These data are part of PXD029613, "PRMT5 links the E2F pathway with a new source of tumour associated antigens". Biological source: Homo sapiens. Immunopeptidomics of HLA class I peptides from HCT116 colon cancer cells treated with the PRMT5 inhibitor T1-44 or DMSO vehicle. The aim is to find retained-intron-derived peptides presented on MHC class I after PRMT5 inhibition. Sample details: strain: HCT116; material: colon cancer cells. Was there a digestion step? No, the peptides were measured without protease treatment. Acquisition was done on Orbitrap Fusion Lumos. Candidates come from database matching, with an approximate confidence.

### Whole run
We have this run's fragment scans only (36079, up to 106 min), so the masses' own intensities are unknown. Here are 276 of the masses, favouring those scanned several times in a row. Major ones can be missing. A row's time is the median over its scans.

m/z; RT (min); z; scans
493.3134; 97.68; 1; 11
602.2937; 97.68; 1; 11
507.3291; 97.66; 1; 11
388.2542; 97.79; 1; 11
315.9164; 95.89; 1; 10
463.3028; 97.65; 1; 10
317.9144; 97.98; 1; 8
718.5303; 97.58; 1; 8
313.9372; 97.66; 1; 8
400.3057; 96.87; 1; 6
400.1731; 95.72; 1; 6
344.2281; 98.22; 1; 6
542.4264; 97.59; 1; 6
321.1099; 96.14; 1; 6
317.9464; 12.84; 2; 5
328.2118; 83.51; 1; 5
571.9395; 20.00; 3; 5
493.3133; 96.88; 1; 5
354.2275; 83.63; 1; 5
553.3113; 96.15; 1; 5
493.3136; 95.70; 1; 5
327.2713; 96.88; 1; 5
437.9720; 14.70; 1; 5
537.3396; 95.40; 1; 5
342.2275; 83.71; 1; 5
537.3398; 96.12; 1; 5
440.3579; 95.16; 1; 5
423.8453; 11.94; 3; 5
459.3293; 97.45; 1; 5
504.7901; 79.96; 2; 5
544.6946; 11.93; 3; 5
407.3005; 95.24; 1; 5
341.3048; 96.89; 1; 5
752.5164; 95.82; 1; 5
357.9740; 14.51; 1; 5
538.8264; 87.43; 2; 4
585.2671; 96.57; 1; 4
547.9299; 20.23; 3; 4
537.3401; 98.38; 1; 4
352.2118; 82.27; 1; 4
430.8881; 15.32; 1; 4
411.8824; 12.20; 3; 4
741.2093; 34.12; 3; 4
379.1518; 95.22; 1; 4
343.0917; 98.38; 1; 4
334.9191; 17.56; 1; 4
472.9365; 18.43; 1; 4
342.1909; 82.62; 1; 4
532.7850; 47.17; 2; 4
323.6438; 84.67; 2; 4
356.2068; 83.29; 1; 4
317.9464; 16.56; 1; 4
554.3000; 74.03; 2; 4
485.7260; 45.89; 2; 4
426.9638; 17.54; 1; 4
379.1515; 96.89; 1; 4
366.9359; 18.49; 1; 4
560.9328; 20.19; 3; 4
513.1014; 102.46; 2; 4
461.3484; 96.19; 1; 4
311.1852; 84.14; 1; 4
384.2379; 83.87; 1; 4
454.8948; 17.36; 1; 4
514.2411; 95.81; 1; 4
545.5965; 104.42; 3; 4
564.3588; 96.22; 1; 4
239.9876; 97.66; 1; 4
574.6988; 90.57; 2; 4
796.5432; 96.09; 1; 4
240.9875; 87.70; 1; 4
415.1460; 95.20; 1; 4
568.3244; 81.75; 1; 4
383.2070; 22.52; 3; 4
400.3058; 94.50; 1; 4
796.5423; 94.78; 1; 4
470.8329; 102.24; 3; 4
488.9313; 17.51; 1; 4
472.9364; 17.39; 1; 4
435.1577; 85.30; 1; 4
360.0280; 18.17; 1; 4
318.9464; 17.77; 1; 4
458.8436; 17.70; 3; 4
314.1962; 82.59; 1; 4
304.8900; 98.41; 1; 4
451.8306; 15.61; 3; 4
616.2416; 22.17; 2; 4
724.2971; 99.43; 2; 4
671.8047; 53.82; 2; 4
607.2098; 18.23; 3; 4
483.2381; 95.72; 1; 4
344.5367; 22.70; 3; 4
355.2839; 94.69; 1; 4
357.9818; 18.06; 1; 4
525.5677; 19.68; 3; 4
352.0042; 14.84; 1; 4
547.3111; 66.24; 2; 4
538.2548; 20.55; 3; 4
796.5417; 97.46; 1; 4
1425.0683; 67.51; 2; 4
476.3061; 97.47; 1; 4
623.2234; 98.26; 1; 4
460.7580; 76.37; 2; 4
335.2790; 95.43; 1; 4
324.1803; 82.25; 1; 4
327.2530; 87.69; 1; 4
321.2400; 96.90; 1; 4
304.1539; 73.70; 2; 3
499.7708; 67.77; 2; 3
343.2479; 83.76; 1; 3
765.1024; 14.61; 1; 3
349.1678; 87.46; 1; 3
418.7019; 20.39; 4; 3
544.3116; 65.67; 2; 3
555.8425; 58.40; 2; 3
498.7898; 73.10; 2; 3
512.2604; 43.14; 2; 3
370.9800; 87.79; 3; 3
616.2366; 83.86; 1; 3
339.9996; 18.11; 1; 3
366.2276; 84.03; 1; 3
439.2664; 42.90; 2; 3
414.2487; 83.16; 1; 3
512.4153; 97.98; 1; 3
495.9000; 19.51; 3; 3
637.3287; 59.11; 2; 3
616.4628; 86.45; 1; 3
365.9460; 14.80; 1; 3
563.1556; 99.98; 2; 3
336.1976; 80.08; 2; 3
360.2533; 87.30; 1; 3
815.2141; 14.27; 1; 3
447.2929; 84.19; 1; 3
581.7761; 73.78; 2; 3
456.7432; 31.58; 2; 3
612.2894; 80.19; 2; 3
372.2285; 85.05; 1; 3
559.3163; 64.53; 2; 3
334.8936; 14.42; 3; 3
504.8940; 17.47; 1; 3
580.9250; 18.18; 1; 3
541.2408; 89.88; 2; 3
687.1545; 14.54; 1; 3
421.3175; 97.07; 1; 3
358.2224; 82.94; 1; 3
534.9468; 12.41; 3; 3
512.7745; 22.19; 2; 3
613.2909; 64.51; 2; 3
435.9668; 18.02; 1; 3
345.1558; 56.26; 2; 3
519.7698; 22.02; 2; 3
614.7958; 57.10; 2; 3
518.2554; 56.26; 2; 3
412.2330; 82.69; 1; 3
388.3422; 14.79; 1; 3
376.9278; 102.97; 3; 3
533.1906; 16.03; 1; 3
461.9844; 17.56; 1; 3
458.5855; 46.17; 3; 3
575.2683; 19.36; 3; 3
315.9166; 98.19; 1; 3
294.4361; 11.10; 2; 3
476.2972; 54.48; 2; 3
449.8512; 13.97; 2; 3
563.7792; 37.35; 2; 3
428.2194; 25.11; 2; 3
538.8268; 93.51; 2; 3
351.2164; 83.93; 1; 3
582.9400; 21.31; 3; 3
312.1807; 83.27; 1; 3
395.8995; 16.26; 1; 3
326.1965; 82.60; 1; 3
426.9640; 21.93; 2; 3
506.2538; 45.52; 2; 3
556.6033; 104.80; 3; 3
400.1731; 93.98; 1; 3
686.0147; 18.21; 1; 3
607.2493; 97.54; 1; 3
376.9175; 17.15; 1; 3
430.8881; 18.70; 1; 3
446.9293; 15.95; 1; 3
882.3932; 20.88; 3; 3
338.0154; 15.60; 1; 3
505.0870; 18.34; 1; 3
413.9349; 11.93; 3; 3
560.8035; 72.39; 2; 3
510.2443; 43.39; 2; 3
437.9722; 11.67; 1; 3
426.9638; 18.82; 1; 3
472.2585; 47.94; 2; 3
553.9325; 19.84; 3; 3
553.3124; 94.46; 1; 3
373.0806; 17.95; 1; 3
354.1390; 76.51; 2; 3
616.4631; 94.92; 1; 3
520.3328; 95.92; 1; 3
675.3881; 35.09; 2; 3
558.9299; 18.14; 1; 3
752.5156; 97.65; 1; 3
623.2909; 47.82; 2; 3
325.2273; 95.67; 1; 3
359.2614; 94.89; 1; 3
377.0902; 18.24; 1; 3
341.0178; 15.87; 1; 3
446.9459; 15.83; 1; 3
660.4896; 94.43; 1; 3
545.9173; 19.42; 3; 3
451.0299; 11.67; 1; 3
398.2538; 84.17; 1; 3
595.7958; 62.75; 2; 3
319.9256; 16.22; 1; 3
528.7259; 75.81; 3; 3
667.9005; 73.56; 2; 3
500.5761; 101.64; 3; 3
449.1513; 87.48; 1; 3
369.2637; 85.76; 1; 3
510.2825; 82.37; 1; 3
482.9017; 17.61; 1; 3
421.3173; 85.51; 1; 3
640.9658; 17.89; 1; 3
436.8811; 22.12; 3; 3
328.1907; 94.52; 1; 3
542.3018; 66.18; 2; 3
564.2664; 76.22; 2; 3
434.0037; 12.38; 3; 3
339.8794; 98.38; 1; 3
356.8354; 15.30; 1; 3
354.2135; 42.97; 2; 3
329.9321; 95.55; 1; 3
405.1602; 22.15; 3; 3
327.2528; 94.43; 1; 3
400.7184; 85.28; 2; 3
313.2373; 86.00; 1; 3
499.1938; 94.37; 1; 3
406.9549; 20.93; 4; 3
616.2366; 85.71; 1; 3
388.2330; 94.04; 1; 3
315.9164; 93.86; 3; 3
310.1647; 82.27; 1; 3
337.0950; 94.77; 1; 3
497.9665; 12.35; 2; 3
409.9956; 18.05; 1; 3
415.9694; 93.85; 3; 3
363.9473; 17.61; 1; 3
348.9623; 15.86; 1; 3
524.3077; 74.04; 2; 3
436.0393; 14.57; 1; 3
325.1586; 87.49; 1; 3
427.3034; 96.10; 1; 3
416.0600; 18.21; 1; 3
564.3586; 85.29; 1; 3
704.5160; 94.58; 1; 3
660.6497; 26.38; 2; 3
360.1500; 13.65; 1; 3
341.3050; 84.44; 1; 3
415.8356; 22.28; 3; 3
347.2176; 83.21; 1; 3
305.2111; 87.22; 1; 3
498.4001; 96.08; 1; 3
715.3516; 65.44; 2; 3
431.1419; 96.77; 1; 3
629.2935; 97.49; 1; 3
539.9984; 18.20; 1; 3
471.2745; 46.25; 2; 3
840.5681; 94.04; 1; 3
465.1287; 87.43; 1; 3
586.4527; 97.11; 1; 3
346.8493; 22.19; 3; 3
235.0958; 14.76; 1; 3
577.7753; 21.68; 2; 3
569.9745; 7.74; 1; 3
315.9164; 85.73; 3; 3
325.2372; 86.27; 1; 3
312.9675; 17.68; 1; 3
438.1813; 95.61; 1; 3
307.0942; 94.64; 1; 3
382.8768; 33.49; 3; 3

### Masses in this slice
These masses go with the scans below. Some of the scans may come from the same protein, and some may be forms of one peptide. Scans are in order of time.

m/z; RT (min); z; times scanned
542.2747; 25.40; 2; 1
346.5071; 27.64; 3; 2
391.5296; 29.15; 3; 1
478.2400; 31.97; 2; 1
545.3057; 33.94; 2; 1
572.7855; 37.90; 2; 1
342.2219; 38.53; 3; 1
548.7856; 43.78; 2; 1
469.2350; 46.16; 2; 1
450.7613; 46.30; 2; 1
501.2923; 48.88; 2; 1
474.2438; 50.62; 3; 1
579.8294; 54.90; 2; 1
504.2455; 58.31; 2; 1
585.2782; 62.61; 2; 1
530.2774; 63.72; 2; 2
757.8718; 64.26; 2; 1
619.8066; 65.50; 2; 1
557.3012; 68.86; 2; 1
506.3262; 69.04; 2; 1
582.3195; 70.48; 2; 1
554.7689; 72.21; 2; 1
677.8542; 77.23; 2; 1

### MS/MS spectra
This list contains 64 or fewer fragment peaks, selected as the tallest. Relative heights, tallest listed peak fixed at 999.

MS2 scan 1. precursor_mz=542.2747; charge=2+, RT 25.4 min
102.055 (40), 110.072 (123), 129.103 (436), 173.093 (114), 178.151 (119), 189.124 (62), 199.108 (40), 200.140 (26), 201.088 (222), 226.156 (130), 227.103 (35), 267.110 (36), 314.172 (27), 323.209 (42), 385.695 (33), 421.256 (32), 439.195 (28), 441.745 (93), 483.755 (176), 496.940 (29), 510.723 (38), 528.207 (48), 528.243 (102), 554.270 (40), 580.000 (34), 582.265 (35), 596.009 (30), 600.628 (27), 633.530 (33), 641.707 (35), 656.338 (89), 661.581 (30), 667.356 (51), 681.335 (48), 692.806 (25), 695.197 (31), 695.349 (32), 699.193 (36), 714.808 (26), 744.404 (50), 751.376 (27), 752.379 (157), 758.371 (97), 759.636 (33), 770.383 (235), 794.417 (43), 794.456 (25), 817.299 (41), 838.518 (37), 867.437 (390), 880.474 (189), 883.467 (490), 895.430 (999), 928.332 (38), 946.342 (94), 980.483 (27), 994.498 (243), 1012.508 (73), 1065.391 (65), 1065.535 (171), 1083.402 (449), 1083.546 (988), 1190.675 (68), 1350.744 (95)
Assignments: 189.124 -> y2 | 528.243 -> y5 | 656.338 -> y6 | 770.383 -> y7 | 385.695 -> y7++ | 883.467 -> y8 | 1012.508 -> y9 | 201.088 -> b2 | 314.172 -> b3 | 758.371 -> b7 | 895.430 -> b8 | 994.498 -> b9 | 173.093 -> a2 | 867.437 -> a8 | 1083.546 -> p | 439.195 -> SDHV internal | 102.055 -> imm(E) | 110.072 -> imm(H)
Rank 1: AEINKSDHVA
Estimated confidence: 99%
Not ruled out: none

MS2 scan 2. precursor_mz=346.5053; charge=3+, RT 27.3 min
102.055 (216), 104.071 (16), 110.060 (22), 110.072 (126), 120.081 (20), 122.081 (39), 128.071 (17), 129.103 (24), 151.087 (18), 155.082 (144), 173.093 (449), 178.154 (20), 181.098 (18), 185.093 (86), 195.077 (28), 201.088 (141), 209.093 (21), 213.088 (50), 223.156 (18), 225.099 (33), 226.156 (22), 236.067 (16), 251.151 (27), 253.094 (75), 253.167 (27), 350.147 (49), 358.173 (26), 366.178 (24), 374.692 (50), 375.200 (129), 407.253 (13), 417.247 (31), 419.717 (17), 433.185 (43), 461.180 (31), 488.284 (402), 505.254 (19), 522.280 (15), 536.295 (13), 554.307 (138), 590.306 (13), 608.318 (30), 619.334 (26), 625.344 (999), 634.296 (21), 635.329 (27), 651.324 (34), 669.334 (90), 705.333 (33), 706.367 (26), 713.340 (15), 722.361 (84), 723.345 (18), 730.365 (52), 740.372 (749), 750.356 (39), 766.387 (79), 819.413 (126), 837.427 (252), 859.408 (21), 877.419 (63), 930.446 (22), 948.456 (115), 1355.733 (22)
Assignments: 375.200 -> y3 | 488.284 -> y4 | 625.344 -> y5 | 740.372 -> y6 | 837.427 -> y7 | 201.088 -> b2 | 819.413 -> b7 | 948.456 -> b8 | 358.173 -> y3-NH3 | 608.318 -> y5-NH3 | 722.361 -> y6-H2O | 723.345 -> y6-NH3 | 930.446 -> b8-H2O | 173.093 -> a2 | 185.093 -> PD-CO internal | 213.088 -> PD internal | 223.156 -> HL-CO internal | 225.099 -> DH-CO internal | 251.151 -> HL internal | 253.094 -> DH internal | 350.147 -> PDH internal | 366.178 -> DHL internal | 407.253 -> HLR internal | 522.280 -> DHLR internal | 536.295 -> HLRE internal | 619.334 -> PDHLR internal | 102.055 -> imm(E) | 110.072 -> imm(H)
Rank 1: AEPDHLREA
Estimated confidence: 99%
Not ruled out: none

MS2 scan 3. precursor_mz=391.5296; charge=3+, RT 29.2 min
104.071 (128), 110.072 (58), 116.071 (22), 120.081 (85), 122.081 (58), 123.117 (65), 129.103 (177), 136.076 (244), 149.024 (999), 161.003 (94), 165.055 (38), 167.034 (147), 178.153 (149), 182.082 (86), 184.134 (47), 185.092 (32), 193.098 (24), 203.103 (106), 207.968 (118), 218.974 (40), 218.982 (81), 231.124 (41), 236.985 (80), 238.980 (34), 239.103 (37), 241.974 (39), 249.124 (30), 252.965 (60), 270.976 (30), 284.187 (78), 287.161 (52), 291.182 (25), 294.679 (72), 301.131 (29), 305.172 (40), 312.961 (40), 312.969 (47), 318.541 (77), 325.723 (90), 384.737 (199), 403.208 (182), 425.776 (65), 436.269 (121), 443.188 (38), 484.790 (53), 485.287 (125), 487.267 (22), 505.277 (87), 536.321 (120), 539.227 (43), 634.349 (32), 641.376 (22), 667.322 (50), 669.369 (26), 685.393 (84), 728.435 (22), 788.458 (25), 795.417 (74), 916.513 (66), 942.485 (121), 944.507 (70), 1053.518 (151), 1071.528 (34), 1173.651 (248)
Assignments: 182.082 -> y1 | 239.103 -> y2 | 539.227 -> y4 | 667.322 -> y5 | 795.417 -> y6 | 942.485 -> y7 | 1071.528 -> y8 | 1053.518 -> y8-H2O | 203.103 -> a2 | 110.072 -> imm(H) | 120.081 -> imm(F) | 136.076 -> imm(Y)
Rank 1: TEFKKHYGY
Estimated confidence: 99%
Not ruled out: none

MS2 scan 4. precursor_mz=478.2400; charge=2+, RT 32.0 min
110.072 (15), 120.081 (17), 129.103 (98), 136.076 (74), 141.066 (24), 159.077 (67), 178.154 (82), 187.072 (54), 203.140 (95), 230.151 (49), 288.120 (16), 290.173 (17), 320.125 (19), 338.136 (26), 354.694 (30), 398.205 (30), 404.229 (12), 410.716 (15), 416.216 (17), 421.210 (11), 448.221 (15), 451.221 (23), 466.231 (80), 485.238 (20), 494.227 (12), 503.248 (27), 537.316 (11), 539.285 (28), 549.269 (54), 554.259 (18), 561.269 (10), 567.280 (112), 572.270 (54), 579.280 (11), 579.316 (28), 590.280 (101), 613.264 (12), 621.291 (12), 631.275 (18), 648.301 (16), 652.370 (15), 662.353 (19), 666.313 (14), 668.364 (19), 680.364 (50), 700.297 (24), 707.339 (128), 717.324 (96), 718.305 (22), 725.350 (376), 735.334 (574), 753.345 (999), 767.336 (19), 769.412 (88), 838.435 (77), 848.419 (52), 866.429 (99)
Assignments: 203.140 -> y2 | 668.364 -> y6 | 769.412 -> y7 | 187.072 -> b2 | 288.120 -> b3 | 416.216 -> b4 | 503.248 -> b5 | 590.280 -> b6 | 753.345 -> b7 | 866.429 -> b8 | 398.205 -> b4-H2O | 485.238 -> b5-H2O | 572.270 -> b6-H2O | 735.334 -> b7-H2O | 848.419 -> b8-H2O | 159.077 -> a2 | 725.350 -> a7 | 838.435 -> a8 | 230.151 -> TK internal | 320.125 -> SSY-H2O internal | 338.136 -> SSY internal | 451.221 -> SSYI internal | 466.231 -> KSSY internal | 136.076 -> imm(Y)
Rank 1: GETKSSYIA
Estimated confidence: 99%
Not ruled out: none

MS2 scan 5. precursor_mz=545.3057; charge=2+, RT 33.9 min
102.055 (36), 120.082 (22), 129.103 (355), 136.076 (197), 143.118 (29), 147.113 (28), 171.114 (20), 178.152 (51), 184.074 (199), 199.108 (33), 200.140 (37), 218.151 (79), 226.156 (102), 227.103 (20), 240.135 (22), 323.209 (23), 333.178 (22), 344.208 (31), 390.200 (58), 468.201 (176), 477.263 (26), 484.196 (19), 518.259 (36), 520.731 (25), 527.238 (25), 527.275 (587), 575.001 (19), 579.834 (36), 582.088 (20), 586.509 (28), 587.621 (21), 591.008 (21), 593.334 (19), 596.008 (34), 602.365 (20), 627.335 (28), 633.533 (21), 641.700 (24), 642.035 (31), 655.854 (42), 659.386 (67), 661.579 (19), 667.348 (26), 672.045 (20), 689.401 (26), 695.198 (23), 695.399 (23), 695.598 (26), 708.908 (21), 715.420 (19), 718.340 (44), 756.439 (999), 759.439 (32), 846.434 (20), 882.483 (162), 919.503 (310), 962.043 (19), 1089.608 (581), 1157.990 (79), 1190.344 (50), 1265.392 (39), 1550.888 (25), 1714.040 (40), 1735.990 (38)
Assignments: 602.365 -> y5 | 659.386 -> y6 | 756.439 -> y7 | 919.503 -> y8 | 171.114 -> b2 | 715.420 -> b7 | 143.118 -> a2 | 1089.608 -> p | 102.055 -> imm(E) | 136.076 -> imm(Y)
Rank 1: GLYPGKVREA
Estimated confidence: 99%
Not ruled out: none

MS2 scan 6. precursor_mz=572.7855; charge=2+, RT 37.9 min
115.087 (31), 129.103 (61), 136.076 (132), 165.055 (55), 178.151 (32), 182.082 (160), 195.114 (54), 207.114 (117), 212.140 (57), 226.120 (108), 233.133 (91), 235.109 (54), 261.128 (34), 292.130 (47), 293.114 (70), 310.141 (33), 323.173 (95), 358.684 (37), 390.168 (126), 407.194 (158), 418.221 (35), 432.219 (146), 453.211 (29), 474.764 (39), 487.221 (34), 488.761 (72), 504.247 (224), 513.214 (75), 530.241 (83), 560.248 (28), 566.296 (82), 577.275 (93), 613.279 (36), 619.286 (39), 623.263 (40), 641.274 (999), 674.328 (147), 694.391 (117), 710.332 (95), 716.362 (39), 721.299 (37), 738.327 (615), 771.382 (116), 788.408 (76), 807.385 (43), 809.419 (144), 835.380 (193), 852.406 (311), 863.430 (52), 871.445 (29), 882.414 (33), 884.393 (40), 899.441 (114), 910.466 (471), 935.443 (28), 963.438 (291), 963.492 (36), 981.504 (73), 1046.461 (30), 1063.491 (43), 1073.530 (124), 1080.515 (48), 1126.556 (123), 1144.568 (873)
Assignments: 182.082 -> y1 | 453.211 -> y3 | 566.296 -> y4 | 694.391 -> y5 | 809.419 -> y6 | 910.466 -> y7 | 1073.530 -> y8 | 235.109 -> b2 | 807.385 -> b7 | 963.492 -> b8 | 207.114 -> a2 | 1144.568 -> p | 136.076 -> imm(Y)
Rank 1: AYTDKIDRY
Estimated confidence: 99%
Not ruled out: none
Apparently also in the isolation window: M(ox)LDHQPPQY, charge 2, m/z 572.76; its peaks: 261.128 -> b2 | 310.141 -> y2 | 407.194 -> y3 | 504.247 -> y4 | 513.214 -> b4 | 641.274 -> b5 | 738.327 -> b6 | 835.380 -> b7 | 884.393 -> y7 | 963.438 -> b8

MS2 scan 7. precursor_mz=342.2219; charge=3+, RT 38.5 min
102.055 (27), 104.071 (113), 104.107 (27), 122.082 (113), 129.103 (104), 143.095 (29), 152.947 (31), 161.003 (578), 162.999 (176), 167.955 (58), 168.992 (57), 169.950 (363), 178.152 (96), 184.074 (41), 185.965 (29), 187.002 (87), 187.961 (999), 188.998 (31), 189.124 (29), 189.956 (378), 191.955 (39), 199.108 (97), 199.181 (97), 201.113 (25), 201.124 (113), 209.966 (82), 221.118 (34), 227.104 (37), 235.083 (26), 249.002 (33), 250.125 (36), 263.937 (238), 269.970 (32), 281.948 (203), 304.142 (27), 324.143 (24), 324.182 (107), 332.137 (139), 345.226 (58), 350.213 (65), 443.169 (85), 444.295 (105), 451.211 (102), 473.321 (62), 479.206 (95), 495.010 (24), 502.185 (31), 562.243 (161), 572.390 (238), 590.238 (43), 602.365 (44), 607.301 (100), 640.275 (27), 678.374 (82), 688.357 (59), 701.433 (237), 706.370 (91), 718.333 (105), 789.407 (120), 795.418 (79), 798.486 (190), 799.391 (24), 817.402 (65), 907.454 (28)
Assignments: 345.226 -> y3 | 444.295 -> y4 | 572.390 -> y5 | 701.433 -> y6 | 798.486 -> y7 | 199.181 -> a2 | 102.055 -> imm(E)
Rank 1: ILPEKVARV
Estimated confidence: 90%
Not ruled out: none

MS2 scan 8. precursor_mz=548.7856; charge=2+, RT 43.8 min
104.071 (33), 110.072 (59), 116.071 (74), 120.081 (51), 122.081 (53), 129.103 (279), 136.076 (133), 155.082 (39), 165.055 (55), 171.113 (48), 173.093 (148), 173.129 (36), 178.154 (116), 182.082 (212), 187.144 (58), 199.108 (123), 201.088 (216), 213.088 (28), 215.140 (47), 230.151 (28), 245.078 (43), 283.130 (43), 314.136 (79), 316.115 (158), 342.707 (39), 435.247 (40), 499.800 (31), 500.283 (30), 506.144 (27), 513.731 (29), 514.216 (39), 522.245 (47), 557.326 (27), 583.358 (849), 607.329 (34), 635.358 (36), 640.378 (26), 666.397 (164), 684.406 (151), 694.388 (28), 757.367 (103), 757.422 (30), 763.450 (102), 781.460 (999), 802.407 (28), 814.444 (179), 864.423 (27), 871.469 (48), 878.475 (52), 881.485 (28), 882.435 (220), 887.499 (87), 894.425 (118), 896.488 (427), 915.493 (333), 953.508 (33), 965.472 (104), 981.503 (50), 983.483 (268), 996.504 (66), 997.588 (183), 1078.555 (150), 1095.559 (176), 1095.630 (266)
Assignments: 182.082 -> y1 | 283.130 -> y2 | 882.435 -> y8 | 983.483 -> y9 | 215.140 -> b2 | 500.283 -> b4 | 757.422 -> b7 | 814.444 -> b8 | 915.493 -> b9 | 864.423 -> y8-H2O | 965.472 -> y9-H2O | 187.144 -> a2 | 887.499 -> a9 | 136.076 -> imm(Y)
Rank 1: LTERLGSGTY
Estimated confidence: 99%
Not ruled out: none

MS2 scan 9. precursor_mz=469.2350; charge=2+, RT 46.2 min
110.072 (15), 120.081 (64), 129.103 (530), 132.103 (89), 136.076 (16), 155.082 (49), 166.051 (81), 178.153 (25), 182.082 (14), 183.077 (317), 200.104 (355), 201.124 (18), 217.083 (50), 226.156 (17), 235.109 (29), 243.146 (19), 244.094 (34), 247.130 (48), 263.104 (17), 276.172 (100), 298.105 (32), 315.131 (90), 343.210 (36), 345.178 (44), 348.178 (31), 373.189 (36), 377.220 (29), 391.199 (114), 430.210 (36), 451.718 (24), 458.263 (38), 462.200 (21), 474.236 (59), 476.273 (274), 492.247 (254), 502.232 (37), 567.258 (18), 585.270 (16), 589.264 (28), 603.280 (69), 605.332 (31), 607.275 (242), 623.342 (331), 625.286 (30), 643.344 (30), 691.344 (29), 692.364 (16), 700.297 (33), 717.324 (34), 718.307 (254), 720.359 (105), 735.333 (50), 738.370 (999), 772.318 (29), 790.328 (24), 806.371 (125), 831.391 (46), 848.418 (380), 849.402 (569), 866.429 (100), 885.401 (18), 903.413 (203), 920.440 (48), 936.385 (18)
Assignments: 132.103 -> y1 | 247.130 -> y2 | 348.178 -> y3 | 476.273 -> y4 | 623.342 -> y5 | 738.370 -> y6 | 866.429 -> y7 | 200.104 -> b2 | 315.131 -> b3 | 462.200 -> b4 | 691.344 -> b6 | 806.371 -> b7 | 458.263 -> y4-H2O | 605.332 -> y5-H2O | 720.359 -> y6-H2O | 848.418 -> y7-H2O | 849.402 -> y7-NH3 | 183.077 -> b2-NH3 | 298.105 -> b3-NH3 | 217.083 -> TD internal | 235.109 -> DF-CO internal | 244.094 -> QD internal | 263.104 -> DF internal | 276.172 -> FK internal | 345.178 -> KTD internal | 377.220 -> FKT internal | 391.199 -> DFK internal | 492.247 -> DFKT internal | 120.081 -> imm(F)
Rank 1: AQDFKTDL
Estimated confidence: 99%
Not ruled out: none

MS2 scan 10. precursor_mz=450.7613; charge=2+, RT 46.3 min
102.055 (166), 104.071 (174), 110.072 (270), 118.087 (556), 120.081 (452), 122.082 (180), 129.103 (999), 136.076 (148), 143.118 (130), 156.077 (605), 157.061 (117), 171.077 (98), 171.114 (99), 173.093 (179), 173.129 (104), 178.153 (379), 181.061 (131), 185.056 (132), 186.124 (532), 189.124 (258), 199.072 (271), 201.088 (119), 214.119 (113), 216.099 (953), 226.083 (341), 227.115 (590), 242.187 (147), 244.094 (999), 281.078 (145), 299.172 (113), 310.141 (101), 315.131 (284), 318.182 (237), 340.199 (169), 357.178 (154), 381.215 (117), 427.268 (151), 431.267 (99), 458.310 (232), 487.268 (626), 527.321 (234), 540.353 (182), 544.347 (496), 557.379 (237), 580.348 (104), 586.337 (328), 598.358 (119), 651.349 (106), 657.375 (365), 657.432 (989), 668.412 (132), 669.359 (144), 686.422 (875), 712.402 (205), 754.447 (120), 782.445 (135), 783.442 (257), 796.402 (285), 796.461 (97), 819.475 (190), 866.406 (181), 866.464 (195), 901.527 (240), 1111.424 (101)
Assignments: 118.087 -> y1 | 189.124 -> y2 | 544.347 -> y5 | 657.432 -> y6 | 244.094 -> b2 | 357.178 -> b3 | 598.358 -> b5 | 712.402 -> b6 | 783.442 -> b7 | 171.114 -> y2-H2O | 527.321 -> y5-NH3 | 226.083 -> b2-H2O | 580.348 -> b5-H2O | 216.099 -> a2 | 299.172 -> INA internal | 427.268 -> KINA internal | 102.055 -> imm(E)
Rank 1: NELKINAV
Estimated confidence: 99%
Not ruled out: none
Apparently also in the isolation window: NEAVFIAH, charge 2, m/z 450.73; its peaks: 156.077 -> y1 | 227.115 -> y2 | 315.131 -> b3 | 340.199 -> y3 | 487.268 -> y4 | 586.337 -> y5 | 657.375 -> y6

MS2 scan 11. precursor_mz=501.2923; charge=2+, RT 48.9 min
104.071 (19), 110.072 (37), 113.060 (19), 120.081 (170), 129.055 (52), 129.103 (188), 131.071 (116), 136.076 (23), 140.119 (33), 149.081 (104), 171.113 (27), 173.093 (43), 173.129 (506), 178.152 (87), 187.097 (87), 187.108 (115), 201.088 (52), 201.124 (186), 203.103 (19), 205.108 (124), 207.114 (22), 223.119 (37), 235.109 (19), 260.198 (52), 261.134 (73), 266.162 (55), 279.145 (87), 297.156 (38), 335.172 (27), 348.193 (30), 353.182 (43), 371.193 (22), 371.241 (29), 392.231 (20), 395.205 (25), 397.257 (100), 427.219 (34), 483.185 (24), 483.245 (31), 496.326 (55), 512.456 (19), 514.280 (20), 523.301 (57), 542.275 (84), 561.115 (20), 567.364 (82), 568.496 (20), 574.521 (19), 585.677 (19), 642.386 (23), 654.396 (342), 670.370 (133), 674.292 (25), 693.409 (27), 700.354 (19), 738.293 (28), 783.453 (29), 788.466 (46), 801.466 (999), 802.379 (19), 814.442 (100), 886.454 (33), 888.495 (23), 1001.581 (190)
Assignments: 260.198 -> y2 | 397.257 -> y3 | 496.326 -> y4 | 567.364 -> y5 | 654.396 -> y6 | 801.466 -> y7 | 201.124 -> b2 | 348.193 -> b3 | 783.453 -> y7-H2O | 392.231 -> y7-H2O++ | 173.129 -> a2 | 1001.581 -> p | 171.113 -> AV internal | 207.114 -> FS-CO internal | 235.109 -> FS internal | 266.162 -> HK internal | 395.205 -> SAVH internal | 110.072 -> imm(H) | 120.081 -> imm(F)
Rank 1: SLFSAVHKI
Estimated confidence: 99%
Not ruled out: none

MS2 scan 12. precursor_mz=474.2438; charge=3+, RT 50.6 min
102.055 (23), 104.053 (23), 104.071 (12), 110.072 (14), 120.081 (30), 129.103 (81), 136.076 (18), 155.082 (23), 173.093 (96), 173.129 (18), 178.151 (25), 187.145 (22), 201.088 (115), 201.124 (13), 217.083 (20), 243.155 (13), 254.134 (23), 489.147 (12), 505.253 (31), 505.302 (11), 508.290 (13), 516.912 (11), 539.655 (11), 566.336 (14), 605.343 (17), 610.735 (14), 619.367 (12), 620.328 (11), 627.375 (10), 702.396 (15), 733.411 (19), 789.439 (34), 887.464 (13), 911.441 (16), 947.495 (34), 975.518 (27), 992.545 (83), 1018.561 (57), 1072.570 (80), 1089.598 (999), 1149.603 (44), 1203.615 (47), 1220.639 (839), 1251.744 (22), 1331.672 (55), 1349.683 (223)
Assignments: 992.545 -> y7 | 1089.598 -> y8 | 1220.639 -> y9 | 1349.683 -> y10 | 201.088 -> b2 | 1331.672 -> b10 | 789.439 -> y6-NH3 | 975.518 -> y7-NH3 | 1072.570 -> y8-NH3 | 1203.615 -> y9-NH3 | 173.093 -> a2 | 887.464 -> PWYQRR internal | 102.055 -> imm(E) | 104.053 -> imm(M) | 136.076 -> imm(Y)
Rank 1: AEMPWYQRRIA
Estimated confidence: 99%
Not ruled out: none

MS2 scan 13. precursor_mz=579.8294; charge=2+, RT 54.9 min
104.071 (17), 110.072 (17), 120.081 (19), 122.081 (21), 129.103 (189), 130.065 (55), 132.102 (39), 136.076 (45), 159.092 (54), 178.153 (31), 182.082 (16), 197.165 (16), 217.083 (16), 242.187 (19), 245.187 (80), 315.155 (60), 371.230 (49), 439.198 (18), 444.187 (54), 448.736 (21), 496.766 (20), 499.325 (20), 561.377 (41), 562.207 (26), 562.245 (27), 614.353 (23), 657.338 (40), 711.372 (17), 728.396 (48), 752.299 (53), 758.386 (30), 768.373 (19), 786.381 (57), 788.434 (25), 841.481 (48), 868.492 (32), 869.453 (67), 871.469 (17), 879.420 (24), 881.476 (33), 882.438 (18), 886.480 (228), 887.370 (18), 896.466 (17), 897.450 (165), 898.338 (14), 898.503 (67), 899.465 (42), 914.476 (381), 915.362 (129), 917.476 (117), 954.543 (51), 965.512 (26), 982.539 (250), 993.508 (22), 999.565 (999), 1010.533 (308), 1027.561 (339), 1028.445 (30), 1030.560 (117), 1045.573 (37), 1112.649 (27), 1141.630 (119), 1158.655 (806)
Assignments: 132.102 -> y1 | 245.187 -> y2 | 788.434 -> y6 | 917.476 -> y7 | 1030.560 -> y8 | 242.187 -> b2 | 371.230 -> b3 | 499.325 -> b4 | 614.353 -> b5 | 728.396 -> b6 | 914.476 -> b7 | 1027.561 -> b8 | 899.465 -> y7-H2O | 711.372 -> b6-NH3 | 896.466 -> b7-H2O | 897.450 -> b7-NH3 | 448.736 -> b7-H2O++ | 1010.533 -> b8-NH3 | 886.480 -> a7 | 999.565 -> a8 | 1158.655 -> p | 159.092 -> imm(W)
Rank 1: KLEKDNWLL
Estimated confidence: 99%
Not ruled out: none

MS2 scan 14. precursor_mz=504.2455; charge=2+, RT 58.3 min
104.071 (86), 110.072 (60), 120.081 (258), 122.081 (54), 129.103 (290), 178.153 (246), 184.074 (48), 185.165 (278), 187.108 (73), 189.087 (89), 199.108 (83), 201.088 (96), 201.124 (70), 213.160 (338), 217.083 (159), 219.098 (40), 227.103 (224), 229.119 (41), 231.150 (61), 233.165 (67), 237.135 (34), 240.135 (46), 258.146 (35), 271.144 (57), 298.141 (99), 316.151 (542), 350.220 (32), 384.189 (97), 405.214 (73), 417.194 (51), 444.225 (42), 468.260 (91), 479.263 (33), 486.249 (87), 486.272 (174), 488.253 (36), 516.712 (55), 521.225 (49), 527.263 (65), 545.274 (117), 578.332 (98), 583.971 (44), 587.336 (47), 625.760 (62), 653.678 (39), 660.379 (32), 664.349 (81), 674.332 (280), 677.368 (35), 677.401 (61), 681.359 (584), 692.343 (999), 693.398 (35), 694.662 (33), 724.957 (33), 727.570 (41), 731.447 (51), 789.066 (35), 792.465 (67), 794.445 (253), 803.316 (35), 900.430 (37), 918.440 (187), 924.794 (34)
Assignments: 219.098 -> y2 | 316.151 -> y3 | 258.146 -> b2 | 444.225 -> b3 | 545.274 -> b4 | 692.343 -> b5 | 918.440 -> b7 | 201.088 -> y2-H2O | 298.141 -> y3-H2O | 240.135 -> b2-H2O | 527.263 -> b4-H2O | 674.332 -> b5-H2O | 900.430 -> b7-H2O | 664.349 -> a5 | 120.081 -> imm(F)
Rank 1: KEWTFPEA
Estimated confidence: 99%
Not ruled out: none

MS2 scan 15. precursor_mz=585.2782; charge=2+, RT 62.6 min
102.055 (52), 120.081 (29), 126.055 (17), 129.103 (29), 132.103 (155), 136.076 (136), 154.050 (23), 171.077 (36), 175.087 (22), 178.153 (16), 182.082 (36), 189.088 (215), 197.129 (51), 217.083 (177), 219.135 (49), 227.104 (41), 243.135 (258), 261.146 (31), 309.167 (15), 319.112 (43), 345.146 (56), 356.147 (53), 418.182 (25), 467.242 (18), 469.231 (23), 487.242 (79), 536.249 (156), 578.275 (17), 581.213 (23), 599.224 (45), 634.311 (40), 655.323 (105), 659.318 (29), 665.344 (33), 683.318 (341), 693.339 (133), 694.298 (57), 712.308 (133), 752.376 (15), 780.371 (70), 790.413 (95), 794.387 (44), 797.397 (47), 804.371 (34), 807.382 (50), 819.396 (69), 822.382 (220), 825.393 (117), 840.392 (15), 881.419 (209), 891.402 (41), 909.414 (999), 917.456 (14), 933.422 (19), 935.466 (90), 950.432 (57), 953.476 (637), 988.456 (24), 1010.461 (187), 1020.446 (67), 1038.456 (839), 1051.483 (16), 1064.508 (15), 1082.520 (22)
Assignments: 132.103 -> y1 | 261.146 -> y2 | 487.242 -> y4 | 634.311 -> y5 | 790.413 -> y6 | 953.476 -> y7 | 1082.520 -> y8 | 217.083 -> b2 | 536.249 -> b4 | 683.318 -> b5 | 780.371 -> b6 | 909.414 -> b7 | 1038.456 -> b8 | 243.135 -> y2-H2O | 469.231 -> y4-H2O | 935.466 -> y7-H2O | 1064.508 -> y8-H2O | 891.402 -> b7-H2O | 1020.446 -> b8-H2O | 189.088 -> a2 | 655.323 -> a5 | 752.376 -> a6 | 881.419 -> a7 | 1010.461 -> a8 | 227.104 -> PE internal | 356.147 -> PEE internal | 467.242 -> YRF internal | 102.055 -> imm(E) | 120.081 -> imm(F) | 136.076 -> imm(Y)
Rank 1: SEYRFPEEL
Estimated confidence: 99%
Not ruled out: none

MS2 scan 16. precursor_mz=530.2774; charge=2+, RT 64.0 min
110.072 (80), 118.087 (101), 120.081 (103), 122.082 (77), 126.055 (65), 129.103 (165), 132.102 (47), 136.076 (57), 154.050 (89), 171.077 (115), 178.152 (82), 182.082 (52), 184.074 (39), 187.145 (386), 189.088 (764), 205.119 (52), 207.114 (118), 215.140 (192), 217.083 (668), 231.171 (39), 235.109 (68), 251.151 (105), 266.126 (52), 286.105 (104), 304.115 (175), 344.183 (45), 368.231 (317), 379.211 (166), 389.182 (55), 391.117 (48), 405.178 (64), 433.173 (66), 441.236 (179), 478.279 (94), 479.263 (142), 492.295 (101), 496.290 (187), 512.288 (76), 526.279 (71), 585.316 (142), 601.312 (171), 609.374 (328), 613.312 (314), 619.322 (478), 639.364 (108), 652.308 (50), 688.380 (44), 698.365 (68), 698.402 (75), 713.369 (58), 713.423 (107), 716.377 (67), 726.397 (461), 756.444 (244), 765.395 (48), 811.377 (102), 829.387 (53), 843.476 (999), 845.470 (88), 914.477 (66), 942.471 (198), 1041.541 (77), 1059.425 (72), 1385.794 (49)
Assignments: 118.087 -> y1 | 231.171 -> y2 | 368.231 -> y3 | 496.290 -> y4 | 609.374 -> y5 | 756.444 -> y6 | 843.476 -> y7 | 217.083 -> b2 | 304.115 -> b3 | 829.387 -> b7 | 942.471 -> b8 | 478.279 -> y4-H2O | 479.263 -> y4-NH3 | 286.105 -> b3-H2O | 433.173 -> b4-H2O | 811.377 -> b7-H2O | 189.088 -> a2 | 914.477 -> a8 | 207.114 -> SF-CO internal | 235.109 -> SF internal | 251.151 -> HI internal | 266.126 -> QH internal | 379.211 -> IQH internal | 492.295 -> IQHI internal | 526.279 -> FIQH internal | 110.072 -> imm(H) | 120.081 -> imm(F)
Rank 1: SESFIQHIV
Estimated confidence: 99%
Not ruled out: none

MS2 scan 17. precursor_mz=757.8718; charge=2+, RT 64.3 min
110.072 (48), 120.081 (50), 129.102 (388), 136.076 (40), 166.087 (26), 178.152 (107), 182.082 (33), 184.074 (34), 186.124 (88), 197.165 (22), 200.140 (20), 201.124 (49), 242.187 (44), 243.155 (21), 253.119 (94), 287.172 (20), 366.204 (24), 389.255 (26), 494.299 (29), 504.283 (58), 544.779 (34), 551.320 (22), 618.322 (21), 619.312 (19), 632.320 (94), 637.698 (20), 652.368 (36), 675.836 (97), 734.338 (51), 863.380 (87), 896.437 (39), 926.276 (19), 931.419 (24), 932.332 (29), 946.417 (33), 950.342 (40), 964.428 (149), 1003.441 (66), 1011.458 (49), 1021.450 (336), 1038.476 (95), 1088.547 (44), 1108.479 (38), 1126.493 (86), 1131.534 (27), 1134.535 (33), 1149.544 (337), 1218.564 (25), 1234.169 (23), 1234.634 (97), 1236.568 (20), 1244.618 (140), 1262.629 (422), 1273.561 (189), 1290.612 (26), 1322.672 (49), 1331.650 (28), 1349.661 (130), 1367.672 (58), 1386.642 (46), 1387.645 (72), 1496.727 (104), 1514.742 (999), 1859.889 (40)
Assignments: 166.087 -> y1 | 253.119 -> y2 | 366.204 -> y3 | 494.299 -> y4 | 551.320 -> y5 | 652.368 -> y6 | 896.437 -> y8 | 1011.458 -> y9 | 1126.493 -> y10 | 1273.561 -> y11 | 1386.642 -> y12 | 242.187 -> b2 | 389.255 -> b3 | 504.283 -> b4 | 619.312 -> b5 | 734.338 -> b6 | 863.380 -> b7 | 964.428 -> b8 | 1021.450 -> b9 | 1149.544 -> b10 | 1262.629 -> b11 | 1349.661 -> b12 | 1108.479 -> y10-H2O | 946.417 -> b8-H2O | 1003.441 -> b9-H2O | 1131.534 -> b10-H2O | 1244.618 -> b11-H2O | 1331.650 -> b12-H2O | 1234.634 -> a11 | 1514.742 -> p | 186.124 -> GK internal | 201.124 -> IS internal | 287.172 -> TGK internal | 120.081 -> imm(F) | 1387.645 -> y12 13C
Rank 1: KLFDDDETGKISF
Estimated confidence: 99%
Not ruled out: none

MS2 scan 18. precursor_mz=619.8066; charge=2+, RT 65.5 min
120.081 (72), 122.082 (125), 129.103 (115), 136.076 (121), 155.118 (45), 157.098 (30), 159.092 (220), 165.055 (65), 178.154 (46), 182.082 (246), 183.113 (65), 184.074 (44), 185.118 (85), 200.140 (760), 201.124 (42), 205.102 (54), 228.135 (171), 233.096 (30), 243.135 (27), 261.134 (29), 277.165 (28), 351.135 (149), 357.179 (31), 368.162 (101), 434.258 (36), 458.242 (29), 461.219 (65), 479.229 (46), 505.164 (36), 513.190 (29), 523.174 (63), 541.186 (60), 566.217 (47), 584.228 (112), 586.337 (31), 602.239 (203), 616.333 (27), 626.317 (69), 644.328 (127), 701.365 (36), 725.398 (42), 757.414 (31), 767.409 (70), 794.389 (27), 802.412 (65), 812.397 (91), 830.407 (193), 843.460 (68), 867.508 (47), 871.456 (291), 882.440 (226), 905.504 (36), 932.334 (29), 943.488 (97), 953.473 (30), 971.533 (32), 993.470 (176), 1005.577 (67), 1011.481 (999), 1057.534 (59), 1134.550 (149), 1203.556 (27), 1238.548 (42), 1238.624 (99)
Assignments: 182.082 -> y1 | 368.162 -> y2 | 767.409 -> y6 | 882.440 -> y7 | 1011.481 -> y8 | 228.135 -> b2 | 357.179 -> b3 | 871.456 -> b8 | 1057.534 -> b9 | 993.470 -> y8-H2O | 200.140 -> a2 | 843.460 -> a8 | 243.135 -> IE internal | 458.242 -> TGLW internal | 136.076 -> imm(Y) | 159.092 -> imm(W)
Rank 1: NIEDKTGLWY
Estimated confidence: 99%
Not ruled out: none

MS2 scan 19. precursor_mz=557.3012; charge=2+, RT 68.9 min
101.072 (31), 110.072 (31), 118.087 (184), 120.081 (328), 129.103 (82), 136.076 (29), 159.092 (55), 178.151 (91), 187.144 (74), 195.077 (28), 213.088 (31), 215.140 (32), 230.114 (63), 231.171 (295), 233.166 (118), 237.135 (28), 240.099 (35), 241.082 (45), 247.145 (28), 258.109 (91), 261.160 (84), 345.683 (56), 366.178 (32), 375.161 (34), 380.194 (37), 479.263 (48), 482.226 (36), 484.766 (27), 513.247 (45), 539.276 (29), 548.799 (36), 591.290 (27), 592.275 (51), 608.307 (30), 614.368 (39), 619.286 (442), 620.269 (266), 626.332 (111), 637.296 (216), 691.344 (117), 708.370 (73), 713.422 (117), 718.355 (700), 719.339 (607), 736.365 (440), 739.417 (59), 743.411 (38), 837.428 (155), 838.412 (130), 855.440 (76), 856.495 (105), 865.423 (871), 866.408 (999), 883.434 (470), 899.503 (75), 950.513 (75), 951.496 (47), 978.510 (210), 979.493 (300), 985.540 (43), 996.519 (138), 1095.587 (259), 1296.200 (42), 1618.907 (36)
Assignments: 118.087 -> y1 | 231.171 -> y2 | 614.368 -> y5 | 743.411 -> y6 | 856.495 -> y7 | 985.540 -> y8 | 258.109 -> b2 | 637.296 -> b5 | 736.365 -> b6 | 883.434 -> b7 | 996.519 -> b8 | 240.099 -> b2-H2O | 241.082 -> b2-NH3 | 482.226 -> b4-H2O | 619.286 -> b5-H2O | 620.269 -> b5-NH3 | 718.355 -> b6-H2O | 719.339 -> b6-NH3 | 865.423 -> b7-H2O | 866.408 -> b7-NH3 | 978.510 -> b8-H2O | 979.493 -> b8-NH3 | 101.072 -> a1 | 230.114 -> a2 | 708.370 -> a6 | 855.440 -> a7 | 233.166 -> FL-CO internal | 237.135 -> HV internal | 247.145 -> VF internal | 261.160 -> FL internal | 366.178 -> EHV internal | 380.194 -> IEH internal | 479.263 -> IEHV internal | 513.247 -> EHVF internal | 110.072 -> imm(H) | 120.081 -> imm(F)
Rank 1: QEIEHVFLV
Estimated confidence: 99%
Not ruled out: none

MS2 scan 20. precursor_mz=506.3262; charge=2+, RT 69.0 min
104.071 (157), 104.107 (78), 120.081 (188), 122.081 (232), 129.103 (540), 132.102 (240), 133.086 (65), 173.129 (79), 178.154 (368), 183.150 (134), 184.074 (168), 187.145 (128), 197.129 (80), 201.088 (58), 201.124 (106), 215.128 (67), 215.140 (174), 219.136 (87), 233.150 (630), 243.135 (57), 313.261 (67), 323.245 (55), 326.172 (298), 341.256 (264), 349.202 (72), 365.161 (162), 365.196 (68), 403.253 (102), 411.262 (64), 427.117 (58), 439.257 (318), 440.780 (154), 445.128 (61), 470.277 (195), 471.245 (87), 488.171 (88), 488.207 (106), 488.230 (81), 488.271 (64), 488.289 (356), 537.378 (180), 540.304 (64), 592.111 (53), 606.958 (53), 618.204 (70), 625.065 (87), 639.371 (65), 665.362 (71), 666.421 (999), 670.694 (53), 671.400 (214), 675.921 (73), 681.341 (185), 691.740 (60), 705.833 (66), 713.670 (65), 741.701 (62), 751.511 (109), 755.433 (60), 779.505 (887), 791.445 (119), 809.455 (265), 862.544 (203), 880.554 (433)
Assignments: 132.102 -> y1 | 233.150 -> y2 | 671.400 -> y6 | 341.256 -> b3 | 537.378 -> b5 | 666.421 -> b6 | 779.505 -> b7 | 880.554 -> b8 | 440.780 -> b8++ | 215.140 -> y2-H2O | 323.245 -> b3-H2O | 862.544 -> b8-H2O | 313.261 -> a3 | 751.511 -> a7 | 197.129 -> VP internal | 243.135 -> EI internal | 326.172 -> PVE internal | 439.257 -> PVEI internal | 540.304 -> PVEIT internal
Rank 1: KIVPVEITI
Estimated confidence: 99%
Not ruled out: none

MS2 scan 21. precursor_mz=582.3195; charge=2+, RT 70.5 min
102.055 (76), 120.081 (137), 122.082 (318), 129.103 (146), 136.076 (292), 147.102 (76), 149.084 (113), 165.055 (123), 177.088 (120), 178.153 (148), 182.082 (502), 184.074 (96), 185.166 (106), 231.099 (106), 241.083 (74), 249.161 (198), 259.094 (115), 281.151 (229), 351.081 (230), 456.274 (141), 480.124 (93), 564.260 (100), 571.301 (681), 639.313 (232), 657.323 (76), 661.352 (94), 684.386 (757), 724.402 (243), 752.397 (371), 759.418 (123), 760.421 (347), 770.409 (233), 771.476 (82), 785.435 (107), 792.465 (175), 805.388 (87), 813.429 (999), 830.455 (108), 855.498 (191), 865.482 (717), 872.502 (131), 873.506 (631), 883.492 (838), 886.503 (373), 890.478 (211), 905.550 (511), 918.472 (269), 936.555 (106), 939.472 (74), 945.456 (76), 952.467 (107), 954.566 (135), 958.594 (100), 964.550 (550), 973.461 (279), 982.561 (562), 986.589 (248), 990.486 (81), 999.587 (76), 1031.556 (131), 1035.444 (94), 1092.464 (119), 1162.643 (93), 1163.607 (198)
Assignments: 182.082 -> y1 | 281.151 -> y2 | 792.465 -> y6 | 905.550 -> y7 | 259.094 -> b2 | 657.323 -> b5 | 770.409 -> b6 | 883.492 -> b7 | 982.561 -> b8 | 241.083 -> b2-H2O | 639.313 -> b5-H2O | 752.397 -> b6-H2O | 865.482 -> b7-H2O | 964.550 -> b8-H2O | 102.055 -> a1 | 231.099 -> a2 | 855.498 -> a7 | 954.566 -> a8 | 136.076 -> imm(Y)
Rank 1: EELERILVY
Estimated confidence: 99%
Not ruled out: none

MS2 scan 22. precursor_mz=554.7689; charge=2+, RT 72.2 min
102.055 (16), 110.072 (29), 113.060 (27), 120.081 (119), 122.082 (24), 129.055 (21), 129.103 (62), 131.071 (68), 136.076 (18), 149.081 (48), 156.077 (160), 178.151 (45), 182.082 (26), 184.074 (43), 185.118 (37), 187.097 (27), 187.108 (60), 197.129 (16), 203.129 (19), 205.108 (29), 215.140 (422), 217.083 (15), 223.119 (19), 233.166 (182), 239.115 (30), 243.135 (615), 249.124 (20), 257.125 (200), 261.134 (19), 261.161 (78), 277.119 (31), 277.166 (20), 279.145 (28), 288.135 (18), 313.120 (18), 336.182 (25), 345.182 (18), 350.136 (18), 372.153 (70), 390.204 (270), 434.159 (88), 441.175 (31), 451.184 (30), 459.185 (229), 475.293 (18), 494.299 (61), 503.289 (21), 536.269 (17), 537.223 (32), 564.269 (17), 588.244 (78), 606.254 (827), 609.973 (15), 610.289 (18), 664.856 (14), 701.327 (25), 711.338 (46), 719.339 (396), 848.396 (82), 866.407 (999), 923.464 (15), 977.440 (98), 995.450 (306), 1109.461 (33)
Assignments: 156.077 -> y1 | 257.125 -> y2 | 372.153 -> y3 | 459.185 -> y4 | 606.254 -> y5 | 719.339 -> y6 | 866.407 -> y7 | 995.450 -> y8 | 243.135 -> b2 | 390.204 -> b3 | 503.289 -> b4 | 239.115 -> y2-H2O | 441.175 -> y4-H2O | 588.244 -> y5-H2O | 701.327 -> y6-H2O | 848.396 -> y7-H2O | 977.440 -> y8-H2O | 215.140 -> a2 | 475.293 -> a4 | 217.083 -> DT internal | 233.166 -> FI-CO internal | 249.124 -> EF-CO internal | 261.161 -> FI internal | 277.119 -> EF internal | 350.136 -> FSD internal | 451.184 -> FSDT internal | 102.055 -> imm(E) | 110.072 -> imm(H) | 120.081 -> imm(F)
Rank 1: IEFIFSDTH
Estimated confidence: 99%
Not ruled out: none

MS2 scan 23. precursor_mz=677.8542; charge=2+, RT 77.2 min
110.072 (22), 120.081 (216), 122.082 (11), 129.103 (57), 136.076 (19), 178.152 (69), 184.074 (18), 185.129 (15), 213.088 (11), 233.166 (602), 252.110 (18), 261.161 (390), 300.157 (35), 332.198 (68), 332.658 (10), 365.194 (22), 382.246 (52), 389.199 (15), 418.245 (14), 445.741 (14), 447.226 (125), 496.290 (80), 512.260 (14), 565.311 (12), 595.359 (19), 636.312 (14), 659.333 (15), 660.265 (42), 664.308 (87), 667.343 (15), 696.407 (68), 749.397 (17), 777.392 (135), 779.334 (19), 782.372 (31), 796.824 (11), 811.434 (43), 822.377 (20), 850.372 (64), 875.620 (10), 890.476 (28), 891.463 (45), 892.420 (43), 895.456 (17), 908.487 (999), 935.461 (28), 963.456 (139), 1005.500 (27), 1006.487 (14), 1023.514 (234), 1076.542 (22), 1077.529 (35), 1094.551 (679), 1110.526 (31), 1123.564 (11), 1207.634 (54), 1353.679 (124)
Assignments: 382.246 -> y3 | 496.290 -> y4 | 595.359 -> y5 | 696.407 -> y6 | 811.434 -> y7 | 908.487 -> y8 | 1023.514 -> y9 | 512.260 -> y9++ | 1094.551 -> y10 | 1207.634 -> y11 | 261.161 -> b2 | 332.198 -> b3 | 447.226 -> b4 | 1110.526 -> b10 | 890.476 -> y8-H2O | 891.463 -> y8-NH3 | 445.741 -> y8-H2O++ | 1005.500 -> y9-H2O | 1006.487 -> y9-NH3 | 1076.542 -> y10-H2O | 1077.529 -> y10-NH3 | 233.166 -> a2 | 185.129 -> LA internal | 213.088 -> DP internal | 252.110 -> NH internal | 300.157 -> LAD internal | 365.194 -> NHL internal | 664.308 -> PDTVNH internal | 110.072 -> imm(H) | 120.081 -> imm(F)
Rank 1: FLADPDTVNHLL
Estimated confidence: 99%
Not ruled out: none

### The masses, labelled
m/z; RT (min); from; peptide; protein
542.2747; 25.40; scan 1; AEINKSDHVA; SACS
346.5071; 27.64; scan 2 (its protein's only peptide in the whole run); AEPDHLREA; DUSP12 (rests on one peptide)
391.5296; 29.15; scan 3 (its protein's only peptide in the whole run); TEFKKHYGY; ANXA3 (rests on one peptide)
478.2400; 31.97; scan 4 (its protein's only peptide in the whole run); GETKSSYIA; TRMT1L (rests on one peptide)
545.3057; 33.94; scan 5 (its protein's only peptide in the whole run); GLYPGKVREA; POMGNT2 (rests on one peptide)
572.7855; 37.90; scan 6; AYTDKIDRY; TSPAN4
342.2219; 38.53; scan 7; ILPEKVARV; ULK3
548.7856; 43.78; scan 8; LTERLGSGTY; ULK3
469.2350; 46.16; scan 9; AQDFKTDL; H3-3A (or a close relative)
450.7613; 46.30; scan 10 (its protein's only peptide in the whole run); NELKINAV; ZMYM1 (rests on one peptide)
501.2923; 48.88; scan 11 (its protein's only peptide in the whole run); SLFSAVHKI; ERLIN2 (rests on one peptide)
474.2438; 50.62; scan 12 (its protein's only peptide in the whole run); AEMPWYQRRIA; RMDN1 (rests on one peptide)
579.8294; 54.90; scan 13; KLEKDNWLL; THOC2
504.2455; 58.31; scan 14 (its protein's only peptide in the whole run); KEWTFPEA; SLC35A5 (rests on one peptide)
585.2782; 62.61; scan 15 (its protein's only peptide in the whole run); SEYRFPEEL; EEF1G (rests on one peptide)
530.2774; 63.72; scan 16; SESFIQHIV; BCLAF1
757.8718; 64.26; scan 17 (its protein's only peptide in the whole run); KLFDDDETGKISF; CETN2 (rests on one peptide)
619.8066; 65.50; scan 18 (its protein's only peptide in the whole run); NIEDKTGLWY; SLC38A2 (rests on one peptide)
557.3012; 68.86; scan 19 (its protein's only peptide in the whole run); QEIEHVFLV; STK32C (rests on one peptide)
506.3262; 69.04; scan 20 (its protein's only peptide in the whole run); KIVPVEITI; CMPK1 (rests on one peptide)
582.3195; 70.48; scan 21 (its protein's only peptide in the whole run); EELERILVY; ATP6V0A2 (rests on one peptide)
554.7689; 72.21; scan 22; IEFIFSDTH; PARP4
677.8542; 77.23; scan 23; FLADPDTVNHLL; SNX14

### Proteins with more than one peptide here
- Scans 7 and 8: 2 peptides of Serine/threonine-protein kinase ULK3 (ULK3, Q6PHR2). These scans cover residues 16-25 and 108-116 of its 472 residues.